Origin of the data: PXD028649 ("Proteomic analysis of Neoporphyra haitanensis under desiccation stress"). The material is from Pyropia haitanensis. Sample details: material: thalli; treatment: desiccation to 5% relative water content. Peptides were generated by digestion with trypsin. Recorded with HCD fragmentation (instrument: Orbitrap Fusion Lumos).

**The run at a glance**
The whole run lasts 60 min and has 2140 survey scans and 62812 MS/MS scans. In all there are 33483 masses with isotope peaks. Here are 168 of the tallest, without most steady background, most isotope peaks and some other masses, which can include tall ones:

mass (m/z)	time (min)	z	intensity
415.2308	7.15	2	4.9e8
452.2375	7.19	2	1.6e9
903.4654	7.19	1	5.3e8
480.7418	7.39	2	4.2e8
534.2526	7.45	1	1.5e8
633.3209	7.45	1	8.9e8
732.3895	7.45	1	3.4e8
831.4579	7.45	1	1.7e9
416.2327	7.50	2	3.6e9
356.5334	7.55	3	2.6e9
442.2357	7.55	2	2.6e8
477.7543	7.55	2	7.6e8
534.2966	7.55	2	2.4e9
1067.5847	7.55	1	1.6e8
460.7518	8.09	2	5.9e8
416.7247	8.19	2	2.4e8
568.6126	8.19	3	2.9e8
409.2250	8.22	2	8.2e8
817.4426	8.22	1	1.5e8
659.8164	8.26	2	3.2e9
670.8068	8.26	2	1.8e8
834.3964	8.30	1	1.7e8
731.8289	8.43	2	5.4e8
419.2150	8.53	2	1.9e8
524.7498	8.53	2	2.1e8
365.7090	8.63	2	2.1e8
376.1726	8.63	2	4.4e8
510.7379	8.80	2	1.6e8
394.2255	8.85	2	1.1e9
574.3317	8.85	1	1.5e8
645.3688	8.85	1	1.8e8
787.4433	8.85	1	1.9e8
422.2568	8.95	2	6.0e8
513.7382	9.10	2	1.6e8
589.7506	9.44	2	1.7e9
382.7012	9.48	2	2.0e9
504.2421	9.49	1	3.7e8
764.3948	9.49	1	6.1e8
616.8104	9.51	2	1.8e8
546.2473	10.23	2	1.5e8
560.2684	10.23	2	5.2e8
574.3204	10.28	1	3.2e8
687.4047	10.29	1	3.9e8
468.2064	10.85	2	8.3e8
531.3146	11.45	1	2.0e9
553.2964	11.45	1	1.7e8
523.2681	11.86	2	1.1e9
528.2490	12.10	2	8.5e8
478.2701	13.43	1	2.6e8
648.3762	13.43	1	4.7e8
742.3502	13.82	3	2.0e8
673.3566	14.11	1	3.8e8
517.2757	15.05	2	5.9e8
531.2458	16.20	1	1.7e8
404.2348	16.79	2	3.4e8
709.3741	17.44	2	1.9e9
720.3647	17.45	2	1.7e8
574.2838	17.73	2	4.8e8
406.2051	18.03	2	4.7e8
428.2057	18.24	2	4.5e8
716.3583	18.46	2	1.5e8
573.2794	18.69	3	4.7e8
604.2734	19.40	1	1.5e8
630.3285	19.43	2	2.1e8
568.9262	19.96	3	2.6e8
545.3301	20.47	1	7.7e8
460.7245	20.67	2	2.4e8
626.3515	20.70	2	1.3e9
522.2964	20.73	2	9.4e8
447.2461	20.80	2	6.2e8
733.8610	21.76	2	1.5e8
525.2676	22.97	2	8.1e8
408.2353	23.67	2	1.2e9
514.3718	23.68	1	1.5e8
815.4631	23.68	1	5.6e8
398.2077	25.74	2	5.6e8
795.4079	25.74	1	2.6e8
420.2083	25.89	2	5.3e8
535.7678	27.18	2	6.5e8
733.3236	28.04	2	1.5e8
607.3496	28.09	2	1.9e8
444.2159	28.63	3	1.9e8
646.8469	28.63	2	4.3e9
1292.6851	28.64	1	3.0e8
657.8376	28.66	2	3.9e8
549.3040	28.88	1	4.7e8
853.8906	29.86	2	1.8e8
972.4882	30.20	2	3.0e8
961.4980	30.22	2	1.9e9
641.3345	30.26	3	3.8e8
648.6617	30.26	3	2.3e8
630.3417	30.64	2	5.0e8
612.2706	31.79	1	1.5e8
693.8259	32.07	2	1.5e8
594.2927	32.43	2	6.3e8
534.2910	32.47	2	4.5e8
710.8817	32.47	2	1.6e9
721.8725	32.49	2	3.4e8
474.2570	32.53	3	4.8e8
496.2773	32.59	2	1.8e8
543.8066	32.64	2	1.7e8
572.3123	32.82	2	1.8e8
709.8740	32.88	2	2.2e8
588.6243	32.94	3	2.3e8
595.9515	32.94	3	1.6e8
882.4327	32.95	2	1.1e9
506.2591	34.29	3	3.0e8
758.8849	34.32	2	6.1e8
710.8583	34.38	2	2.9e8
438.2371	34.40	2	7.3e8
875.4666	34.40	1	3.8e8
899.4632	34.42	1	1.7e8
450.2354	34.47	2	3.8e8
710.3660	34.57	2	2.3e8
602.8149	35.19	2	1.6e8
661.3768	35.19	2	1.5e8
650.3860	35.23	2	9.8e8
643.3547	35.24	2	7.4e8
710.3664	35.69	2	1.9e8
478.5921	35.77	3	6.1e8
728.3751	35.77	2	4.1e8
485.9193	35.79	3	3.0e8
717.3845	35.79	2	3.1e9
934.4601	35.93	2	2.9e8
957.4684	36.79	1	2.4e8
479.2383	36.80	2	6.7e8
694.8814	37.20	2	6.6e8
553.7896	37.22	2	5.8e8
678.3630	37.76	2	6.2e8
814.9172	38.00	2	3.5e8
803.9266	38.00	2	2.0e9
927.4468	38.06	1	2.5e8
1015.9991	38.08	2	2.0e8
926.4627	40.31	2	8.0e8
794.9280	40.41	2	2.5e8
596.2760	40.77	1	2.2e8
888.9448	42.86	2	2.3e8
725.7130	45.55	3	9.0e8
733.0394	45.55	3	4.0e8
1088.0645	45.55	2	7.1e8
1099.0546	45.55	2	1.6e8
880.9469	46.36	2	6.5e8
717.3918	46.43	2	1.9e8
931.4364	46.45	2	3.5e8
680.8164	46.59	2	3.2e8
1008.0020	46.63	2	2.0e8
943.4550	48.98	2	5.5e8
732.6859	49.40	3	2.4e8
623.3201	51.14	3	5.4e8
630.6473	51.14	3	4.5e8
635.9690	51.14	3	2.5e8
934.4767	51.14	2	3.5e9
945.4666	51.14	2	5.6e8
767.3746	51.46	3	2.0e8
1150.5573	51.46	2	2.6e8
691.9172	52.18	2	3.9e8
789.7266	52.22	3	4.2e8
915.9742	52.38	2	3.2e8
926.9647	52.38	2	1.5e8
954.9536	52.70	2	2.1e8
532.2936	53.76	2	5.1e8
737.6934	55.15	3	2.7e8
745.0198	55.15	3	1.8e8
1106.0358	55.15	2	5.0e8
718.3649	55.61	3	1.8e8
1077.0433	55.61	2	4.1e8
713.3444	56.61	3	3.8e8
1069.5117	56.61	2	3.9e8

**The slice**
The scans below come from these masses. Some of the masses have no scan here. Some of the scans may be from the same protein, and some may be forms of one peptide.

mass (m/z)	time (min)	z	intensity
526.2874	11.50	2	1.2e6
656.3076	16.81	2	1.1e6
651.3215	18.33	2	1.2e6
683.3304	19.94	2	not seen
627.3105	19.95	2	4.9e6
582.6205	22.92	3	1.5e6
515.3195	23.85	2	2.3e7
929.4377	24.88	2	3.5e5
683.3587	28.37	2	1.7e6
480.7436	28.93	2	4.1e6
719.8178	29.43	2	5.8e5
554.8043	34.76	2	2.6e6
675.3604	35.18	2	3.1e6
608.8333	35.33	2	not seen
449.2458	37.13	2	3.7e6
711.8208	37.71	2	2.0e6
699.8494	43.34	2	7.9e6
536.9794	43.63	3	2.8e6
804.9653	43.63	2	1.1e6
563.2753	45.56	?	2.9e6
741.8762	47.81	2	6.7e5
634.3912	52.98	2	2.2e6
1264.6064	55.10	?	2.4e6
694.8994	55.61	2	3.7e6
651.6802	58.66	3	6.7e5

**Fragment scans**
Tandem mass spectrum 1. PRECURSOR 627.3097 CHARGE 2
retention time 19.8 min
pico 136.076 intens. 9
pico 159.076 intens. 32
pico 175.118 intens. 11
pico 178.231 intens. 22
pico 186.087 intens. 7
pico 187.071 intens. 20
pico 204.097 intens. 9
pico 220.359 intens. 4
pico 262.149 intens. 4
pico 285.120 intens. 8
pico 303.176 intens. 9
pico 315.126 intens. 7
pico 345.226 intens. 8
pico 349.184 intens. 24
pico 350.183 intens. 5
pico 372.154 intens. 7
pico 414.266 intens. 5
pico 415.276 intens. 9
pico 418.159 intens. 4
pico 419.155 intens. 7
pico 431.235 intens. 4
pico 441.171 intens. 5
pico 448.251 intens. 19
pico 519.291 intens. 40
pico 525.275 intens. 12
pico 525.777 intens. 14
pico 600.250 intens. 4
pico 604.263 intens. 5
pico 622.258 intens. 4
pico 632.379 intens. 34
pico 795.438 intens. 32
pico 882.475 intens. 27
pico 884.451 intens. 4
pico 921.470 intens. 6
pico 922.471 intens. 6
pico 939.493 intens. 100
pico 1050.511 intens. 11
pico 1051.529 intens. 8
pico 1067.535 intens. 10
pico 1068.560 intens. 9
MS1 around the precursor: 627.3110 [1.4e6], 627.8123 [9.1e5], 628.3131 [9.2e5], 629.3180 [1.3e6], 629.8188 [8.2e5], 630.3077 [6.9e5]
Assignments: nothing assigned
Peptide call: unknown

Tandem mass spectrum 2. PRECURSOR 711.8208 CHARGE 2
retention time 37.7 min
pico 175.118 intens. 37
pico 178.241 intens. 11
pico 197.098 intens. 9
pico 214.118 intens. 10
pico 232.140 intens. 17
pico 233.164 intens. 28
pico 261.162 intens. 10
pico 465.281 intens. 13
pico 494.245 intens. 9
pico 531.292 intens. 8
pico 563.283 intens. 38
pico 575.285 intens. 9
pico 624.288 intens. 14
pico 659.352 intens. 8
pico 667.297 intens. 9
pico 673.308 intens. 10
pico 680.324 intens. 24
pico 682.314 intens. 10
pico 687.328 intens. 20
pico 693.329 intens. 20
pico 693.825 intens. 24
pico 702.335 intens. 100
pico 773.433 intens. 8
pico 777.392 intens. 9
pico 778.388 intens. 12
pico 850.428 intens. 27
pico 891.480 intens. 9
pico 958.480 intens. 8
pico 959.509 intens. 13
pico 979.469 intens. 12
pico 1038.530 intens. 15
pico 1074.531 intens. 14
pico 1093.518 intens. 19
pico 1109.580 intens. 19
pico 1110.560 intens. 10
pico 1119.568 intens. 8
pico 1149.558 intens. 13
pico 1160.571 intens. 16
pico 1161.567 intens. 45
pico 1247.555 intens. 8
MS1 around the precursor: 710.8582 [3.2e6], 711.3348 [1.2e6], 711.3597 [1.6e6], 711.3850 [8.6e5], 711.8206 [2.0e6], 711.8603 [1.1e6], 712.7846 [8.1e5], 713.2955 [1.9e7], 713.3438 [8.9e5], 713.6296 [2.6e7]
Assignments:
mz,ion
175.118,y1
494.245,y4
680.324,y5
850.428,y7
979.469,y8
1093.518,y9
Peptide call: DDVNEGLWMSTR (almost certain)
Source protein: Uncharacterized protein (I4F81_002242, A0ACC3BPU9, Pyropia yezoensis)

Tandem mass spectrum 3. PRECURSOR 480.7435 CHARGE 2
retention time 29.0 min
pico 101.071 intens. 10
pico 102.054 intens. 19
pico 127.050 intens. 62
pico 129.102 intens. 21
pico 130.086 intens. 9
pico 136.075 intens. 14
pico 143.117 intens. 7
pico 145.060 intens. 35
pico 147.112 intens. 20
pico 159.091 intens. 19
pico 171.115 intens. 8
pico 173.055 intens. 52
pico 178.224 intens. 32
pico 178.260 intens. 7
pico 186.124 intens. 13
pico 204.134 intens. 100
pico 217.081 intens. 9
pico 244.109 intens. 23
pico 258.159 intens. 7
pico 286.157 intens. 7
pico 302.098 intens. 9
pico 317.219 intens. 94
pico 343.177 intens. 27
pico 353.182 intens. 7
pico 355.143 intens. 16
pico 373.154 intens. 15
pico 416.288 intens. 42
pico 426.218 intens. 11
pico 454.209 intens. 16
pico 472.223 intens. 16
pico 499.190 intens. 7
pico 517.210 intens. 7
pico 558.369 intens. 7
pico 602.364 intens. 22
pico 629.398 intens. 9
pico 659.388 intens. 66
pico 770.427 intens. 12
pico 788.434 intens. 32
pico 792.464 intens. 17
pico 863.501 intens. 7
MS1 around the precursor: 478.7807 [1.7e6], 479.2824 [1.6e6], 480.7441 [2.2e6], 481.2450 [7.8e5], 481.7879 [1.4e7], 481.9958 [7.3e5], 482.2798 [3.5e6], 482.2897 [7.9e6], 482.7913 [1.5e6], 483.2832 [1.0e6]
Assignments:
mz,ion
102.054,immonium E
129.102,y1-H2O
130.086,y1-NH3
145.060,a2
147.112,y1
159.091,immonium W
173.055,b2
186.124,y2-H2O
204.134,y2
244.109,int. GW
258.159,int. WV-CO
286.157,int. WV
302.098,b3
317.219,y3
343.177,int. GWV
416.288,y4
602.364,y5
659.388,y6
788.434,y7
Peptide call: GDEGWVIGK (almost certain)
Source protein: Uncharacterized protein (I4F81_002242, A0ACC3BPU9, Pyropia yezoensis)

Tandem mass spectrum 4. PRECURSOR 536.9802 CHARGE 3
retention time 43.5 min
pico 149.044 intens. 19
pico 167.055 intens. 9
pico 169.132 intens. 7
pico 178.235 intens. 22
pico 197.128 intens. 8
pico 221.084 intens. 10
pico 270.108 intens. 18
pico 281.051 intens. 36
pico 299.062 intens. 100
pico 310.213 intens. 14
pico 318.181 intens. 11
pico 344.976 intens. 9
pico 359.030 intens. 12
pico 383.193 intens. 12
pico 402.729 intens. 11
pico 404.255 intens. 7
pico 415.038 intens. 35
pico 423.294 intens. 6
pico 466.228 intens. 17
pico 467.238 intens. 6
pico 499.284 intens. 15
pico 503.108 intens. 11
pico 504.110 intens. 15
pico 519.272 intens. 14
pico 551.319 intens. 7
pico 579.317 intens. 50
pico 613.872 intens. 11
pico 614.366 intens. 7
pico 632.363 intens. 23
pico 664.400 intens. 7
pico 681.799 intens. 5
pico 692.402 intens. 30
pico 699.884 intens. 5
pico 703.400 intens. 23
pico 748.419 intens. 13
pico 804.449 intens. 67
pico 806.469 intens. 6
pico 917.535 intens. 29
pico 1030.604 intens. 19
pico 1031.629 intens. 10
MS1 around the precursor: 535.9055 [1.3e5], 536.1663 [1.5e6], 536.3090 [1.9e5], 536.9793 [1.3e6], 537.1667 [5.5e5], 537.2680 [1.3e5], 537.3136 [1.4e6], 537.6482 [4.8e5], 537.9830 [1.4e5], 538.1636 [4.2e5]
Assignments:
mz,ion
197.128,int. PV
270.108,int. PGD
310.213,int. PVL
383.193,b4
402.729,y7(2+)
404.255,y3
423.294,int. PVLI
466.228,int. PGDPV
499.284,y14(3+)
519.272,y4
551.319,a6
579.317,b6
613.872,y11(2+)
632.363,y5
664.400,a7
692.402,b7
699.884,y13(2+)
703.400,y6
748.419,y14(2+)
804.449,y7
917.535,y8
1030.604,y9
Peptide call: LPGDPVLITALDKEK (almost certain)
Source protein: Uncharacterized protein (I4F81_002242, A0ACC3BPU9, Pyropia yezoensis)

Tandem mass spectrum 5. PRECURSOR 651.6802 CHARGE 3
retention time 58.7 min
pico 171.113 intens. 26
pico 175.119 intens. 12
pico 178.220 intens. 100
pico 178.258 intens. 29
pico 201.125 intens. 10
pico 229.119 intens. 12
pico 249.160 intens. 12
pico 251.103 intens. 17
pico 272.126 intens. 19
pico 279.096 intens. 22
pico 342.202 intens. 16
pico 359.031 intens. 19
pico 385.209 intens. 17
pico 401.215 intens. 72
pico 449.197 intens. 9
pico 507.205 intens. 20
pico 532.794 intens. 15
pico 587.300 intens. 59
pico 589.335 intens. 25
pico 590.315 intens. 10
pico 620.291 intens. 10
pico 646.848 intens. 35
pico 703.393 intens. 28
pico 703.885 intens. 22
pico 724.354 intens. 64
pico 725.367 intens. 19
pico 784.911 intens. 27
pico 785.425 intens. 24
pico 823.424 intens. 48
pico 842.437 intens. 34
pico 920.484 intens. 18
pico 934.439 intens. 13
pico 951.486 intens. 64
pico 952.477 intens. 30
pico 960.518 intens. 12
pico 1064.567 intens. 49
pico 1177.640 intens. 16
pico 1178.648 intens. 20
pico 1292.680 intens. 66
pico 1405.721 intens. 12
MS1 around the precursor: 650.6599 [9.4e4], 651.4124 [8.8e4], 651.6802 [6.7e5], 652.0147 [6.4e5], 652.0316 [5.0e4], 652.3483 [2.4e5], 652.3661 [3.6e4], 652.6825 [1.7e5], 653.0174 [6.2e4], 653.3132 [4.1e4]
Assignments:
mz,ion
171.113,b2
175.119,y1
201.125,int. ID-CO
229.119,int. ID
272.126,int. GVD
342.202,int. IDL
385.209,b4
401.215,y3
532.794,y8(2+)
587.300,y4
589.335,y9(2+)
646.848,y10(2+)
703.393,y11(2+)
724.354,y5
784.911,y12(2+)
823.424,y6
842.437,y13(2+)
920.484,y15(2+)
934.439,y7-NH3
951.486,y7
1064.567,y8
1177.640,y9
1178.648,y9 iso1
1292.680,y10
Peptide call: LGVDYIDLLQVHWPER (almost certain)
Source protein: Uncharacterized protein (I4F81_008753, A0ACC3C8N7, Pyropia yezoensis)

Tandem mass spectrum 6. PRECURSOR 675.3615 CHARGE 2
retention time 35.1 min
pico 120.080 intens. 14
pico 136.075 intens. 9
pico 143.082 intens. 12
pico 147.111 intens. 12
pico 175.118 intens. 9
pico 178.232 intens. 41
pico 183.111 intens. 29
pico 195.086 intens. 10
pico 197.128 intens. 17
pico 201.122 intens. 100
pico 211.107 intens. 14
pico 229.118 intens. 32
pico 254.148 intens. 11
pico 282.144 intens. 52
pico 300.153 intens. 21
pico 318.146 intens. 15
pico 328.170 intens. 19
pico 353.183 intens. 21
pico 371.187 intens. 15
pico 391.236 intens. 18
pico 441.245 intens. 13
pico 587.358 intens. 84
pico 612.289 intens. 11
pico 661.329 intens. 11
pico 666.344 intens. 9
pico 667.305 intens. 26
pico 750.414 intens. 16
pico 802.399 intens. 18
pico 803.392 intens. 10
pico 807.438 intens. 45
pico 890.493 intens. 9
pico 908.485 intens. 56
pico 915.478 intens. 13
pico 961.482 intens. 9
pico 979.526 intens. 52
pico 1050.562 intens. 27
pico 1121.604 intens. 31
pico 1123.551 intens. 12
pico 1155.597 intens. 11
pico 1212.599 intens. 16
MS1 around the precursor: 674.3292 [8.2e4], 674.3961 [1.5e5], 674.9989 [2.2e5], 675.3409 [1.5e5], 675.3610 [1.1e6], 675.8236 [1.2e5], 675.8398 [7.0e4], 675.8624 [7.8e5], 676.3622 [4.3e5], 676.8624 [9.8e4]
Assignments:
mz,ion
136.075,immonium Y
143.082,int. AA
147.111,y1
197.128,int. PV
201.122,a2
211.107,b2-H2O
229.118,b2
282.144,b3-H2O
300.153,b3
318.146,int. GYP
328.170,int. PVM
353.183,b4-H2O
371.187,b4
391.236,y3
587.358,y5
666.344,p-H2O(2+)
750.414,y6
807.438,y7
890.493,y8-H2O
908.485,y8
979.526,y9
1050.562,y10
1121.604,y11
Peptide call: EVAAATGYPVMLK (almost certain)
Source protein: Uncharacterized protein (I4F81_004904, A0ACC3BWR3, Pyropia yezoensis)

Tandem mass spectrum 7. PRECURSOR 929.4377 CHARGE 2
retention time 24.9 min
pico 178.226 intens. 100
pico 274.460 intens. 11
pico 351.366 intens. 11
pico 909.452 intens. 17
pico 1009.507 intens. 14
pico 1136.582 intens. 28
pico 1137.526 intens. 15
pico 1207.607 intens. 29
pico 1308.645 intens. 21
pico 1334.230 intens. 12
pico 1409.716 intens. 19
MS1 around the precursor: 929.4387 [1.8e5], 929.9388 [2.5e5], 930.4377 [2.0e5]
Assignments:
mz,ion
909.452,y8
1136.582,y11
1409.716,y14
Peptide call: AEM(ox)TTTAGAVYLTENGGR (highly likely)
Source protein: Uncharacterized protein (I4F81_002242, A0ACC3BPU9, Pyropia yezoensis)

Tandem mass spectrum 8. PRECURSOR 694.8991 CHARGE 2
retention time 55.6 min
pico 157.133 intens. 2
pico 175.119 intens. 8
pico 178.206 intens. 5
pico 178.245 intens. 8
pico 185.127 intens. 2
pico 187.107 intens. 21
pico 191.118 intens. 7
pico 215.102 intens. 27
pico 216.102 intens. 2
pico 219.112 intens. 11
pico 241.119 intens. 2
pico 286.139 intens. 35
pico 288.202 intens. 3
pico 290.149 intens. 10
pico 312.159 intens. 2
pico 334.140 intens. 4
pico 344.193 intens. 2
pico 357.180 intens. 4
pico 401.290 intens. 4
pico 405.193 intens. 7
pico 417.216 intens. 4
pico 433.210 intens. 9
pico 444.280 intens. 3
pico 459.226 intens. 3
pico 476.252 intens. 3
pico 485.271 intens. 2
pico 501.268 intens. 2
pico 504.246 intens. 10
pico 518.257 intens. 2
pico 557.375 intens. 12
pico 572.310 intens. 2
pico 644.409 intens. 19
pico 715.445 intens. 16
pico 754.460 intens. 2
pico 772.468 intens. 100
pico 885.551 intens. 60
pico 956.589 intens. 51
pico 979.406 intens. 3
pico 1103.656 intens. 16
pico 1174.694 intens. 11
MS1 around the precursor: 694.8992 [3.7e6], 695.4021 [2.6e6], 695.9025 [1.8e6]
Assignments:
mz,ion
157.133,int. AL-CO
175.119,y1
185.127,int. AL
187.107,a2
191.118,int. AF-CO
215.102,b2
219.112,int. AF
286.139,b3
288.202,y2
290.149,int. AFA
401.290,y3
433.210,b4
476.252,a5
504.246,b5
557.375,y5
644.409,y6
715.445,y7
754.460,y8-H2O
772.468,y8
885.551,y9
956.589,y10
1103.656,y11
1174.694,y12
Peptide call: DVAFALGASGVLLR (almost certain)
Source protein: Uncharacterized protein (I4F81_002242, A0ACC3BPU9, Pyropia yezoensis)

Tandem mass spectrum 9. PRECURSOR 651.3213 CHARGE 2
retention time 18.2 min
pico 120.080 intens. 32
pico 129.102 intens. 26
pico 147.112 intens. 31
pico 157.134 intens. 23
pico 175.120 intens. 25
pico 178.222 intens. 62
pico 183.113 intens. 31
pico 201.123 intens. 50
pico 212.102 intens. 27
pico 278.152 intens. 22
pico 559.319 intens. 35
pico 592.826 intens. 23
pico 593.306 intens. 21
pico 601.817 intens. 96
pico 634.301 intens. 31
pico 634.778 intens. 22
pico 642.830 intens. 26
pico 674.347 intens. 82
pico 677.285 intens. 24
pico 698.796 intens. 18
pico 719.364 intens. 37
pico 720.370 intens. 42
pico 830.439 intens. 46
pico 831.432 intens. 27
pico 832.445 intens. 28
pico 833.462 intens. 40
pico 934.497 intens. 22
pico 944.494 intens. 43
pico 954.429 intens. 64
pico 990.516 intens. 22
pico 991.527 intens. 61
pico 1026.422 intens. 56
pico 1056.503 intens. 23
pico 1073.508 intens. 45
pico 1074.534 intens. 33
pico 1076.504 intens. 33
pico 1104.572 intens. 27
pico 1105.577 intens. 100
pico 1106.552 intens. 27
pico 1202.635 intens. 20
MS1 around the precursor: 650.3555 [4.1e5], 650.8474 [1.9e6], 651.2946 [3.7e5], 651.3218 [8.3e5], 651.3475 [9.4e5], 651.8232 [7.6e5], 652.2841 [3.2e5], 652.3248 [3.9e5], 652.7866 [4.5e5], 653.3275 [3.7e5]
Assignments:
mz,ion
175.120,y1
201.123,a2
559.319,y5
674.347,y6
830.439,y8
944.494,y9
1056.503,b10
1073.508,y10
Peptide call: EVENGVDEAIAR (almost certain)
Source protein: Uncharacterized protein (I4F81_008753, A0ACC3C8N7, Pyropia yezoensis)

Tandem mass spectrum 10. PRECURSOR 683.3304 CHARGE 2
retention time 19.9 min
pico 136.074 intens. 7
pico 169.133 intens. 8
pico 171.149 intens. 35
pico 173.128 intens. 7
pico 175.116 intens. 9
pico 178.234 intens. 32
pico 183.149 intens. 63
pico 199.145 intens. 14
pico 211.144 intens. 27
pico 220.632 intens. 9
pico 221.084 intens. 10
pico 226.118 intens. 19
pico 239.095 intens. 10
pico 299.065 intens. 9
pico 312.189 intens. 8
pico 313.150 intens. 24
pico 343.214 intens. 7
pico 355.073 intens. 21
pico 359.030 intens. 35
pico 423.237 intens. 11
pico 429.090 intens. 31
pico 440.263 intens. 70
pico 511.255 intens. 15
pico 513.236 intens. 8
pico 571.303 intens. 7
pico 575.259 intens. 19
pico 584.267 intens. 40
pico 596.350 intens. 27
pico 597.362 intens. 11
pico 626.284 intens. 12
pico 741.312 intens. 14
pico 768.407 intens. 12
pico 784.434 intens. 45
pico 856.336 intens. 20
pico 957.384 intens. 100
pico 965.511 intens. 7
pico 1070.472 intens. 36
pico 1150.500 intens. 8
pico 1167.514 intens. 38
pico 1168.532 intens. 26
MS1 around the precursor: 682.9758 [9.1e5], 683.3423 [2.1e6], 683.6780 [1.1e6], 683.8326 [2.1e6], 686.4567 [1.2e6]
Assignments:
mz,ion
136.074,immonium Y
171.149,a2
199.145,b2
511.255,y4
575.259,y10-H2O(2+)
584.267,y10(2+)
626.284,y5
741.312,y6
856.336,y7
957.384,y8
1070.472,y9
1150.500,y10-NH3
1167.514,y10
Peptide call: VVPLTDDDSNYK (almost certain)
Source protein: Uncharacterized protein (I4F81_009027, A0ACC3C9U0, Pyropia yezoensis)

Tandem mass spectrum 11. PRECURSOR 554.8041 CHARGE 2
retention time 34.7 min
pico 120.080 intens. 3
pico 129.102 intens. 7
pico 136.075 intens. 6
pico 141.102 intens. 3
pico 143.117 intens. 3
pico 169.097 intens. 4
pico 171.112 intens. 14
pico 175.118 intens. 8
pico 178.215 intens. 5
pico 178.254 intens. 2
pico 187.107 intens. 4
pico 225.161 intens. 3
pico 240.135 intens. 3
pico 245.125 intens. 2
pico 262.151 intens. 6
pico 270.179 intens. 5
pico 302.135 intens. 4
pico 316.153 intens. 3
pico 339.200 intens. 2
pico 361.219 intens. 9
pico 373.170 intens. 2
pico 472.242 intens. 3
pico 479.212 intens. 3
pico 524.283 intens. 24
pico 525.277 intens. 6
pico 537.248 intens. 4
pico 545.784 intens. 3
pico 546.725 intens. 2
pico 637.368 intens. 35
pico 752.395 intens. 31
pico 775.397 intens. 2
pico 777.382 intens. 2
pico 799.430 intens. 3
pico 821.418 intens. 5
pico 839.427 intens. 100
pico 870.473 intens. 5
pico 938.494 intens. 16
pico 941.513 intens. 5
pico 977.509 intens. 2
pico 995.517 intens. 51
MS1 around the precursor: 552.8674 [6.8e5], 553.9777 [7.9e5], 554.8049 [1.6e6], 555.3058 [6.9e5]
Assignments:
mz,ion
136.075,immonium Y
143.117,a2
169.097,int. VS-H2O
171.112,b2
175.118,y1
187.107,int. VS
245.125,y2-NH3
262.151,y2
270.179,b3
302.135,int. VSD
339.200,b4-H2O
361.219,y3
472.242,b5
479.212,int. SDLY
524.283,y4
637.368,y5
752.395,y6
821.418,y7-H2O
839.427,y7
938.494,y8
977.509,y9-H2O
995.517,y9
Peptide call: LGVSDLYVSR (almost certain)
Source protein: Uncharacterized protein (I4F81_008753, A0ACC3C8N7, Pyropia yezoensis)

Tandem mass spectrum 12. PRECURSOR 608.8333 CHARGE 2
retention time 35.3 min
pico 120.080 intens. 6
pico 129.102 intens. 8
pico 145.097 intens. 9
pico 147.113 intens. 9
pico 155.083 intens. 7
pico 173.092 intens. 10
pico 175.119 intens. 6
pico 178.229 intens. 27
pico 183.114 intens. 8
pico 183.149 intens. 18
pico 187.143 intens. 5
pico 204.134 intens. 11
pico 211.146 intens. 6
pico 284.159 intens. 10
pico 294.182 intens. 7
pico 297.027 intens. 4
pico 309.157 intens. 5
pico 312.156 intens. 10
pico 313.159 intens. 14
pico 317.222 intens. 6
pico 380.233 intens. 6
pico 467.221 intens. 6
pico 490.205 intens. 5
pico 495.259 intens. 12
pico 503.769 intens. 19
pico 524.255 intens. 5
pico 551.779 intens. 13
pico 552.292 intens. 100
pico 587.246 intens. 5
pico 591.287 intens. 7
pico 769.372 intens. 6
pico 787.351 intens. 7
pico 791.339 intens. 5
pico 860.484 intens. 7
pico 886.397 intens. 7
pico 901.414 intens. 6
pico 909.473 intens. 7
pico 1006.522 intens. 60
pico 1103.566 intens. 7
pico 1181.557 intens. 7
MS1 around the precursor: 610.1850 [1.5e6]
Assignments:
mz,ion
129.102,y1-H2O
147.113,y1
183.149,a2
204.134,y2
211.146,b2
309.157,int. PPN
317.222,y3
495.259,y9-NH3(2+)
503.769,y9(2+)
552.292,y10(2+)
587.246,int. PPNYD
787.351,b7
909.473,y8
1006.522,y9
1103.566,y10
Peptide call: IPPNYDSLLGK (almost certain)
Source protein: Uncharacterized protein (I4F81_004904, A0ACC3BWR3, Pyropia yezoensis)

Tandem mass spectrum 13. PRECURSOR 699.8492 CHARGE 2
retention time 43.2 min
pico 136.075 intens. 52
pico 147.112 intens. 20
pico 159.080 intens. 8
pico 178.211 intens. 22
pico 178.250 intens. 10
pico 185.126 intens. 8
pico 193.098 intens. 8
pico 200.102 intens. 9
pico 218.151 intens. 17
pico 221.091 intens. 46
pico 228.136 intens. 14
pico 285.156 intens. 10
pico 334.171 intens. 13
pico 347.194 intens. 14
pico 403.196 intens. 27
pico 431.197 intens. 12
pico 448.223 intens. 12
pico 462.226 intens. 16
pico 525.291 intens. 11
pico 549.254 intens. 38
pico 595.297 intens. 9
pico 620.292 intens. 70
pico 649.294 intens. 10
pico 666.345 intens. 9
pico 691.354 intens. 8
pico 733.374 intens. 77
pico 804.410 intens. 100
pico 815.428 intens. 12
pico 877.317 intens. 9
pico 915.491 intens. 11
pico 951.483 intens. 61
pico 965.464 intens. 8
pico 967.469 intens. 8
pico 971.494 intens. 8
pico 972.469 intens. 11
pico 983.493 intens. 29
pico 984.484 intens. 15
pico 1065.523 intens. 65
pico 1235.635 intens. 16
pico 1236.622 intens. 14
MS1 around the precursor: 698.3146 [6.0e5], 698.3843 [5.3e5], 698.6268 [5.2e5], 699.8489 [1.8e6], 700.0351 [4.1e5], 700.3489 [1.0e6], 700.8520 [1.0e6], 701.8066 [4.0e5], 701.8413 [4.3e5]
Assignments:
mz,ion
136.075,immonium Y
147.112,y1
193.098,a2
218.151,y2
221.091,b2
228.136,int. LN
285.156,int. GLN
334.171,b3
347.194,y3
431.197,b4-NH3
448.223,b4
462.226,y4
549.254,y5
595.297,b5
620.292,y6
649.294,b6-NH3
733.374,y7
804.410,y8
951.483,y9
1065.523,y10
1235.635,y12
Peptide call: YGLNFALASDEAK (almost certain)
Source protein: Uncharacterized protein (I4F81_006229, A0ACC3C100, Pyropia yezoensis)

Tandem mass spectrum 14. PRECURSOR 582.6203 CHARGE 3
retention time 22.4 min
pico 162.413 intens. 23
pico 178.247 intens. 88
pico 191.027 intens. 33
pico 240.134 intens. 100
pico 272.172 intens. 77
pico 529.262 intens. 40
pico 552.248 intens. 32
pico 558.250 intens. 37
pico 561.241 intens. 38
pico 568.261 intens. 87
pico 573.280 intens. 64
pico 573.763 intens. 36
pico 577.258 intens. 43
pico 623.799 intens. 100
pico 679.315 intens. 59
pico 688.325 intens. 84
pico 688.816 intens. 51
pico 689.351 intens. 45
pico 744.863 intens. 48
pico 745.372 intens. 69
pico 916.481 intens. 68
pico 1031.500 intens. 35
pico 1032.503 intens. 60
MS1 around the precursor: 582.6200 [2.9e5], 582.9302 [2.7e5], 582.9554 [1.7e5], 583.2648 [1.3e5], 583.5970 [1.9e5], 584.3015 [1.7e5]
Assignments: nothing assigned
Peptide call: unknown

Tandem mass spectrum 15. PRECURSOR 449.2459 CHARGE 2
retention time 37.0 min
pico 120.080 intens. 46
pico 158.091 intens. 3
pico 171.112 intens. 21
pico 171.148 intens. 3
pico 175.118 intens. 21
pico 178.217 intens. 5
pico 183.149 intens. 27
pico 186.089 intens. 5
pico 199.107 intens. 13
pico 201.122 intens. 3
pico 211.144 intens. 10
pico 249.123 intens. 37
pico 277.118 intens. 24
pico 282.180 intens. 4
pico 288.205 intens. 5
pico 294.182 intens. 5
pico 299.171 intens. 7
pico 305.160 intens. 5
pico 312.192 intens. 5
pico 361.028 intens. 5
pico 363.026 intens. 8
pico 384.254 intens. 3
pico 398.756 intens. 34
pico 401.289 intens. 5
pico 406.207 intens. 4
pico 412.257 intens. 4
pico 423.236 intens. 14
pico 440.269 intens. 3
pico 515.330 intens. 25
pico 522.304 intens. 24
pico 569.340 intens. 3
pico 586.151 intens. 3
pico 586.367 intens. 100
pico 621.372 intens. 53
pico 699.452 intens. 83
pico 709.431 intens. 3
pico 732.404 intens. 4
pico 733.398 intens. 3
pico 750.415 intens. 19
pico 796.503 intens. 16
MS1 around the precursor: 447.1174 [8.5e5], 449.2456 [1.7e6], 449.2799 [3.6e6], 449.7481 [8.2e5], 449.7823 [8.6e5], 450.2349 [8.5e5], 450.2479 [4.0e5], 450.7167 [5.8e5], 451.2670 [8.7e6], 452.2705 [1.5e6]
Assignments:
mz,ion
120.080,immonium F
158.091,y1-NH3
175.118,y1
249.123,a2
277.118,b2
305.160,y2-NH3
406.207,y3-NH3
423.236,y3
522.304,y4
621.372,y5
732.404,y6-H2O
750.415,y6
Peptide call: FEVVTFR (almost certain)
Source protein: Uncharacterized protein (I4F81_002242, A0ACC3BPU9, Pyropia yezoensis)

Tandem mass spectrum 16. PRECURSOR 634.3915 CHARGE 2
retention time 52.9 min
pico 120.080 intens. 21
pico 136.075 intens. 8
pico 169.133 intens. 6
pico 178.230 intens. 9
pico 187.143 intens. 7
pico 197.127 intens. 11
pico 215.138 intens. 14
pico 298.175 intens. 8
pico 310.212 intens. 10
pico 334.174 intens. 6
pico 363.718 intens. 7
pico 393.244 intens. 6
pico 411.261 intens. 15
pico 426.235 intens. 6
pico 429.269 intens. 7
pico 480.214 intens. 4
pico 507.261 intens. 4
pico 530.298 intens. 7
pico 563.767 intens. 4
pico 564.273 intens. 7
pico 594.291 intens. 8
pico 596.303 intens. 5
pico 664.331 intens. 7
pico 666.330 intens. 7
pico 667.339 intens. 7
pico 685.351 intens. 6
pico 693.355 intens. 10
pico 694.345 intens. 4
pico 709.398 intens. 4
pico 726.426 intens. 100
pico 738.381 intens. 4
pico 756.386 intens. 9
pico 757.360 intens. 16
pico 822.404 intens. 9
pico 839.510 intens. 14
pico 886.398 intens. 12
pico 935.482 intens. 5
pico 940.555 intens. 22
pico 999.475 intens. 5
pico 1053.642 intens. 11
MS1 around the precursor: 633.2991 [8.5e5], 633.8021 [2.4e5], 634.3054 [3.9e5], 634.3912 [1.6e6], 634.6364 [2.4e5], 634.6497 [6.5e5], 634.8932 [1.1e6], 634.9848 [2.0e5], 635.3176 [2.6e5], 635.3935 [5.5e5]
Assignments:
mz,ion
187.143,a2
197.127,b2-H2O
215.138,b2
310.212,b3-H2O
363.718,y7(2+)
411.261,b4-H2O
429.269,b4
530.298,y5
709.398,y7-NH3
726.426,y7
839.510,y8
940.555,y9
1053.642,y10
Peptide call: ITLTLPVLNAGR (highly likely)
Source protein: Uncharacterized protein (I4F81_009027, A0ACC3C9U0, Pyropia yezoensis)

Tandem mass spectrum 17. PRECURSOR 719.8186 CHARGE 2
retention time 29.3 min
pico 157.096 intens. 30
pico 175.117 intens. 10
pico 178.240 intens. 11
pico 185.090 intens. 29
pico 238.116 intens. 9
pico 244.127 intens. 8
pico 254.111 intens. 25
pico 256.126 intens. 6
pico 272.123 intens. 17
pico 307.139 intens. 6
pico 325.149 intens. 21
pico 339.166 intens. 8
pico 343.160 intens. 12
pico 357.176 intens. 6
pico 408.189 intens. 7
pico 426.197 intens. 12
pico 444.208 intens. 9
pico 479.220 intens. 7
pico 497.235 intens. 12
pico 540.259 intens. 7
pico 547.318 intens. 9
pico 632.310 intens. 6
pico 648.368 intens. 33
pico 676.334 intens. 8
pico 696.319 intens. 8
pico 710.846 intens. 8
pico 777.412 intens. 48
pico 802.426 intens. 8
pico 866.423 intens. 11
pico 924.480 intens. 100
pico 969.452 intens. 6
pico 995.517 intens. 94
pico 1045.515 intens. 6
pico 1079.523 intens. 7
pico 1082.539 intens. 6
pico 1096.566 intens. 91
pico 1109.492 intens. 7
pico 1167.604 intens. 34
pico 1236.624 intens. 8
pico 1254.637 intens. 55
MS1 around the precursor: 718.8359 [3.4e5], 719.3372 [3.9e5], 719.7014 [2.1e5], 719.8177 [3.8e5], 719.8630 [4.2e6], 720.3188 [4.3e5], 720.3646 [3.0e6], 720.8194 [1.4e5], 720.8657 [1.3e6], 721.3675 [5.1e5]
Relative to scan 2, this peptide measures about 16.00 Da heavier. Recurring here: scan 2's y1. Shifted by that mass: scan 2's y5 to 696.319, y7 to 866.423, y9 to 1109.492.
Assignments:
mz,ion
175.117,y1
632.310,y5-CH4SO
696.319,y5
802.426,y7-CH4SO
866.423,y7
1109.492,y9
Peptide call: DDVNEGLWM(ox)STR (highly likely)
Source protein: Uncharacterized protein (I4F81_002242, A0ACC3BPU9, Pyropia yezoensis)

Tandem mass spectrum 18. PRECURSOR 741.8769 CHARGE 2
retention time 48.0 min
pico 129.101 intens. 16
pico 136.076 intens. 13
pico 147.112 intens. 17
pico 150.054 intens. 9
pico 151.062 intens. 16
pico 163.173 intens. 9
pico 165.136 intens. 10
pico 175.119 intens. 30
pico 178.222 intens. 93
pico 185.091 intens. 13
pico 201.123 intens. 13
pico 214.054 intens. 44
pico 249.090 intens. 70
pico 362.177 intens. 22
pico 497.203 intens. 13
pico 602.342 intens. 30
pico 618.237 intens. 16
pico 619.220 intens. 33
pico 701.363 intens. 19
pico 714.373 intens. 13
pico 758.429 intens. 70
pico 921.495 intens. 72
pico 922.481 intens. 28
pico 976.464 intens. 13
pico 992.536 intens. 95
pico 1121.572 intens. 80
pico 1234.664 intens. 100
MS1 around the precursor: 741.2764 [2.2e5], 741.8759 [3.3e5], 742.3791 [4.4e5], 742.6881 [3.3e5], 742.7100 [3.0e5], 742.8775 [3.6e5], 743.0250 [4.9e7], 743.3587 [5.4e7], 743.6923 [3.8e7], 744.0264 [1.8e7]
Assignments:
mz,ion
136.076,immonium Y
175.119,y1
185.091,b2-CH4SO
249.090,b2
362.177,b3
602.342,y4
758.429,y6
921.495,y7
992.536,y8
1121.572,y9
1234.664,y10
Peptide call: TM(ox)LEAYGVWQLR (almost certain)
Source protein: Uncharacterized protein (I4F81_006229, A0ACC3C100, Pyropia yezoensis)

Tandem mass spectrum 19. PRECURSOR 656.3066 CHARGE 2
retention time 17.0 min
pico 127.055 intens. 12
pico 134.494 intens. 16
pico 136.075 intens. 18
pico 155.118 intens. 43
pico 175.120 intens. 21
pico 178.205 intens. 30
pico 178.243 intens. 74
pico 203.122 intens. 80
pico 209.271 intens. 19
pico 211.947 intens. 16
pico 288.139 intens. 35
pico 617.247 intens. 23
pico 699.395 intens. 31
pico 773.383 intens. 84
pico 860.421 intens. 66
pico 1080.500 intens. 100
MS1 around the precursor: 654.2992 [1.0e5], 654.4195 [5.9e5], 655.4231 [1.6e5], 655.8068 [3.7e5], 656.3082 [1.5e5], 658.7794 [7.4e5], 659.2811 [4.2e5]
Assignments:
mz,ion
136.075,immonium Y
175.120,y1
203.122,a2
288.139,b3
773.383,y7
860.421,y8
1080.500,y10
Peptide call: VMGYSPSSETPR picked at isotope +1 (highly likely)
Source protein: Uncharacterized protein (I4F81_008753, A0ACC3C8N7, Pyropia yezoensis)

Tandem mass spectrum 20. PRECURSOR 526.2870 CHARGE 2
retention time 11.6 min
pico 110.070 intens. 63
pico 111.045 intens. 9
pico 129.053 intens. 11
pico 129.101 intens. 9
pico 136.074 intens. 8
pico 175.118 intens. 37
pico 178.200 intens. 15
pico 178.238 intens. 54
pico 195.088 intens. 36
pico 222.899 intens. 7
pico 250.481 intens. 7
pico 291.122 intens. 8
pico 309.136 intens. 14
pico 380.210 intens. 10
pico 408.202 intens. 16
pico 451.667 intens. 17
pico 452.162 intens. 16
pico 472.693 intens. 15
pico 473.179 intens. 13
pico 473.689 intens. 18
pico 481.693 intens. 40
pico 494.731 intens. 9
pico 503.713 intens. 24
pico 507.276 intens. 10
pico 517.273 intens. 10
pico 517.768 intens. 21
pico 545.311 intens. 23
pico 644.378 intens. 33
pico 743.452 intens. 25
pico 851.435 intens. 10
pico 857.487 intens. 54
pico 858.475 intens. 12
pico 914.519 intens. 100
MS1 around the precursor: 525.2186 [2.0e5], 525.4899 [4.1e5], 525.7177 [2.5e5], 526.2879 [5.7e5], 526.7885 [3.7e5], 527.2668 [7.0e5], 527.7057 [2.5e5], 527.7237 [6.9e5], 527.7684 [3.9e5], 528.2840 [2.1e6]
Assignments:
mz,ion
110.070,immonium H
175.118,y1
195.088,b2
291.122,b3-H2O
309.136,b3
380.210,a4
408.202,b4
507.276,b5
517.273,p-H2O(2+)
517.768,p-NH3(2+)
545.311,y5
644.378,y6
743.452,y7
857.487,y8
914.519,y9
Peptide call: HGNVVALGER (almost certain)
Source protein: Uncharacterized protein (I4F81_004904, A0ACC3BWR3, Pyropia yezoensis)

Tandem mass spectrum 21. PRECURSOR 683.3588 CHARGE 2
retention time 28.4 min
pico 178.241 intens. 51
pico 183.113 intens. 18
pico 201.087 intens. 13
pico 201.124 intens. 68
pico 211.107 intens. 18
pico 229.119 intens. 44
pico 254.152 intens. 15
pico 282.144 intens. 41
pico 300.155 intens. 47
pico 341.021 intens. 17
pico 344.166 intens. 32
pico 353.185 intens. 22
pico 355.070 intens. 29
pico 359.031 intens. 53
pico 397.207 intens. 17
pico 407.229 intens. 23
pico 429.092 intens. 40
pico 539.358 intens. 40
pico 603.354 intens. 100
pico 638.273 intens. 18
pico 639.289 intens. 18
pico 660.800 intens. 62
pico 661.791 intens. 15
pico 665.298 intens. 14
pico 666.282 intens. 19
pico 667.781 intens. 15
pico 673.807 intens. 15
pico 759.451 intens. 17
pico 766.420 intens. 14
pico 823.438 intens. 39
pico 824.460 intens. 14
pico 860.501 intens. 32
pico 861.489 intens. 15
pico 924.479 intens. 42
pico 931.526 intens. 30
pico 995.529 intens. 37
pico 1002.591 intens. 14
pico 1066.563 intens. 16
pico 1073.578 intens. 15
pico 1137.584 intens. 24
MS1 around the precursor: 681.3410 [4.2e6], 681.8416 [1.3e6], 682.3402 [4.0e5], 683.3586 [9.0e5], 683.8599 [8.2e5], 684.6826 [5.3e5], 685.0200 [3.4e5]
Relative to scan 6, this peptide measures about 15.99 Da heavier. Recurring here: that scan's b2 and b3. Moved by the same mass: that scan's y3 to 407.229, y5 to 603.354, y6 to 766.420, y7 to 823.438, y8 to 924.479.
Assignments:
mz,ion
201.124,a2
211.107,b2-H2O
229.119,b2
282.144,b3-H2O
300.155,b3
344.166,int. PVM(ox)
353.185,b4-H2O
407.229,y3
539.358,y5-CH4SO
603.354,y5
766.420,y6
823.438,y7
924.479,y8
931.526,y9-CH4SO
995.529,y9
1066.563,y10
1137.584,y11
Peptide call: EVAAATGYPVM(ox)LK (almost certain)
Source protein: Uncharacterized protein (I4F81_004904, A0ACC3BWR3, Pyropia yezoensis)

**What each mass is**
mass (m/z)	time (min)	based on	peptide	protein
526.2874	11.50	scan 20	HGNVVALGER	Uncharacterized protein (A0ACC3BWR3)
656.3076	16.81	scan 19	VMGYSPSSETPR picked at isotope +1	Uncharacterized protein (A0ACC3C8N7)
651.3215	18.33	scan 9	EVENGVDEAIAR	Uncharacterized protein (A0ACC3C8N7)
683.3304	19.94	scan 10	VVPLTDDDSNYK	Uncharacterized protein (A0ACC3C9U0)
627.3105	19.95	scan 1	unknown	-
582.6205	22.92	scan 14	unknown	-
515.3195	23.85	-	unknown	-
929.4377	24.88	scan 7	AEM(ox)TTTAGAVYLTENGGR	Uncharacterized protein (A0ACC3BPU9)
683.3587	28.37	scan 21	EVAAATGYPVM(ox)LK	Uncharacterized protein (A0ACC3BWR3)
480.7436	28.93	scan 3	GDEGWVIGK	Uncharacterized protein (A0ACC3BPU9)
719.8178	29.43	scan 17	DDVNEGLWM(ox)STR	Uncharacterized protein (A0ACC3BPU9)
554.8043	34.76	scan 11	LGVSDLYVSR	Uncharacterized protein (A0ACC3C8N7)
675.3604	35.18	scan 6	EVAAATGYPVMLK	Uncharacterized protein (A0ACC3BWR3)
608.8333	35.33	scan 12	IPPNYDSLLGK	Uncharacterized protein (A0ACC3BWR3)
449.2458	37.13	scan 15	FEVVTFR	Uncharacterized protein (A0ACC3BPU9)
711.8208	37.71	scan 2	DDVNEGLWMSTR	Uncharacterized protein (A0ACC3BPU9)
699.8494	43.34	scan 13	YGLNFALASDEAK	Uncharacterized protein (A0ACC3C100)
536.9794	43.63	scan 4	LPGDPVLITALDKEK	Uncharacterized protein (A0ACC3BPU9)
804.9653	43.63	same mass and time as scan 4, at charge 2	LPGDPVLITALDKEK	Uncharacterized protein (A0ACC3BPU9)
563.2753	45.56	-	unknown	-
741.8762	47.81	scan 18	TM(ox)LEAYGVWQLR	Uncharacterized protein (A0ACC3C100)
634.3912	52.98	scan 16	ITLTLPVLNAGR	Uncharacterized protein (A0ACC3C9U0)
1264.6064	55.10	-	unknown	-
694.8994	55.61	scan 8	DVAFALGASGVLLR	Uncharacterized protein (A0ACC3BPU9)
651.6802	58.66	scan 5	LGVDYIDLLQVHWPER	Uncharacterized protein (A0ACC3C8N7)

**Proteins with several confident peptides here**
- Scans 2, 3, 4, 7, 8, 15 and 17: 6 peptides of Uncharacterized protein (I4F81_002242, A0ACC3BPU9, Pyropia yezoensis). These scans cover residues 196-211, 234-266, 348-359 and 445-458 of its 464 residues.
- Scans 5, 9, 11 and 19: 4 peptides of Uncharacterized protein (I4F81_008753, A0ACC3C8N7, Pyropia yezoensis). These scans cover residues 8-17, 97-108, 139-154 and 235-246 of its 405 residues.
- Scans 6, 12, 20 and 21: 3 peptides of Uncharacterized protein (I4F81_004904, A0ACC3BWR3, Pyropia yezoensis). These scans cover residues 257-269, 329-338 and 493-503 of its 577 residues.
- Scans 10 and 16: 2 peptides of Uncharacterized protein (I4F81_009027, A0ACC3C9U0, Pyropia yezoensis). These scans cover residues 150-161 and 254-265 of its 322 residues.
- Scans 13 and 18: 2 peptides of Uncharacterized protein (I4F81_006229, A0ACC3C100, Pyropia yezoensis). These scans cover residues 208-232 of its 278 residues.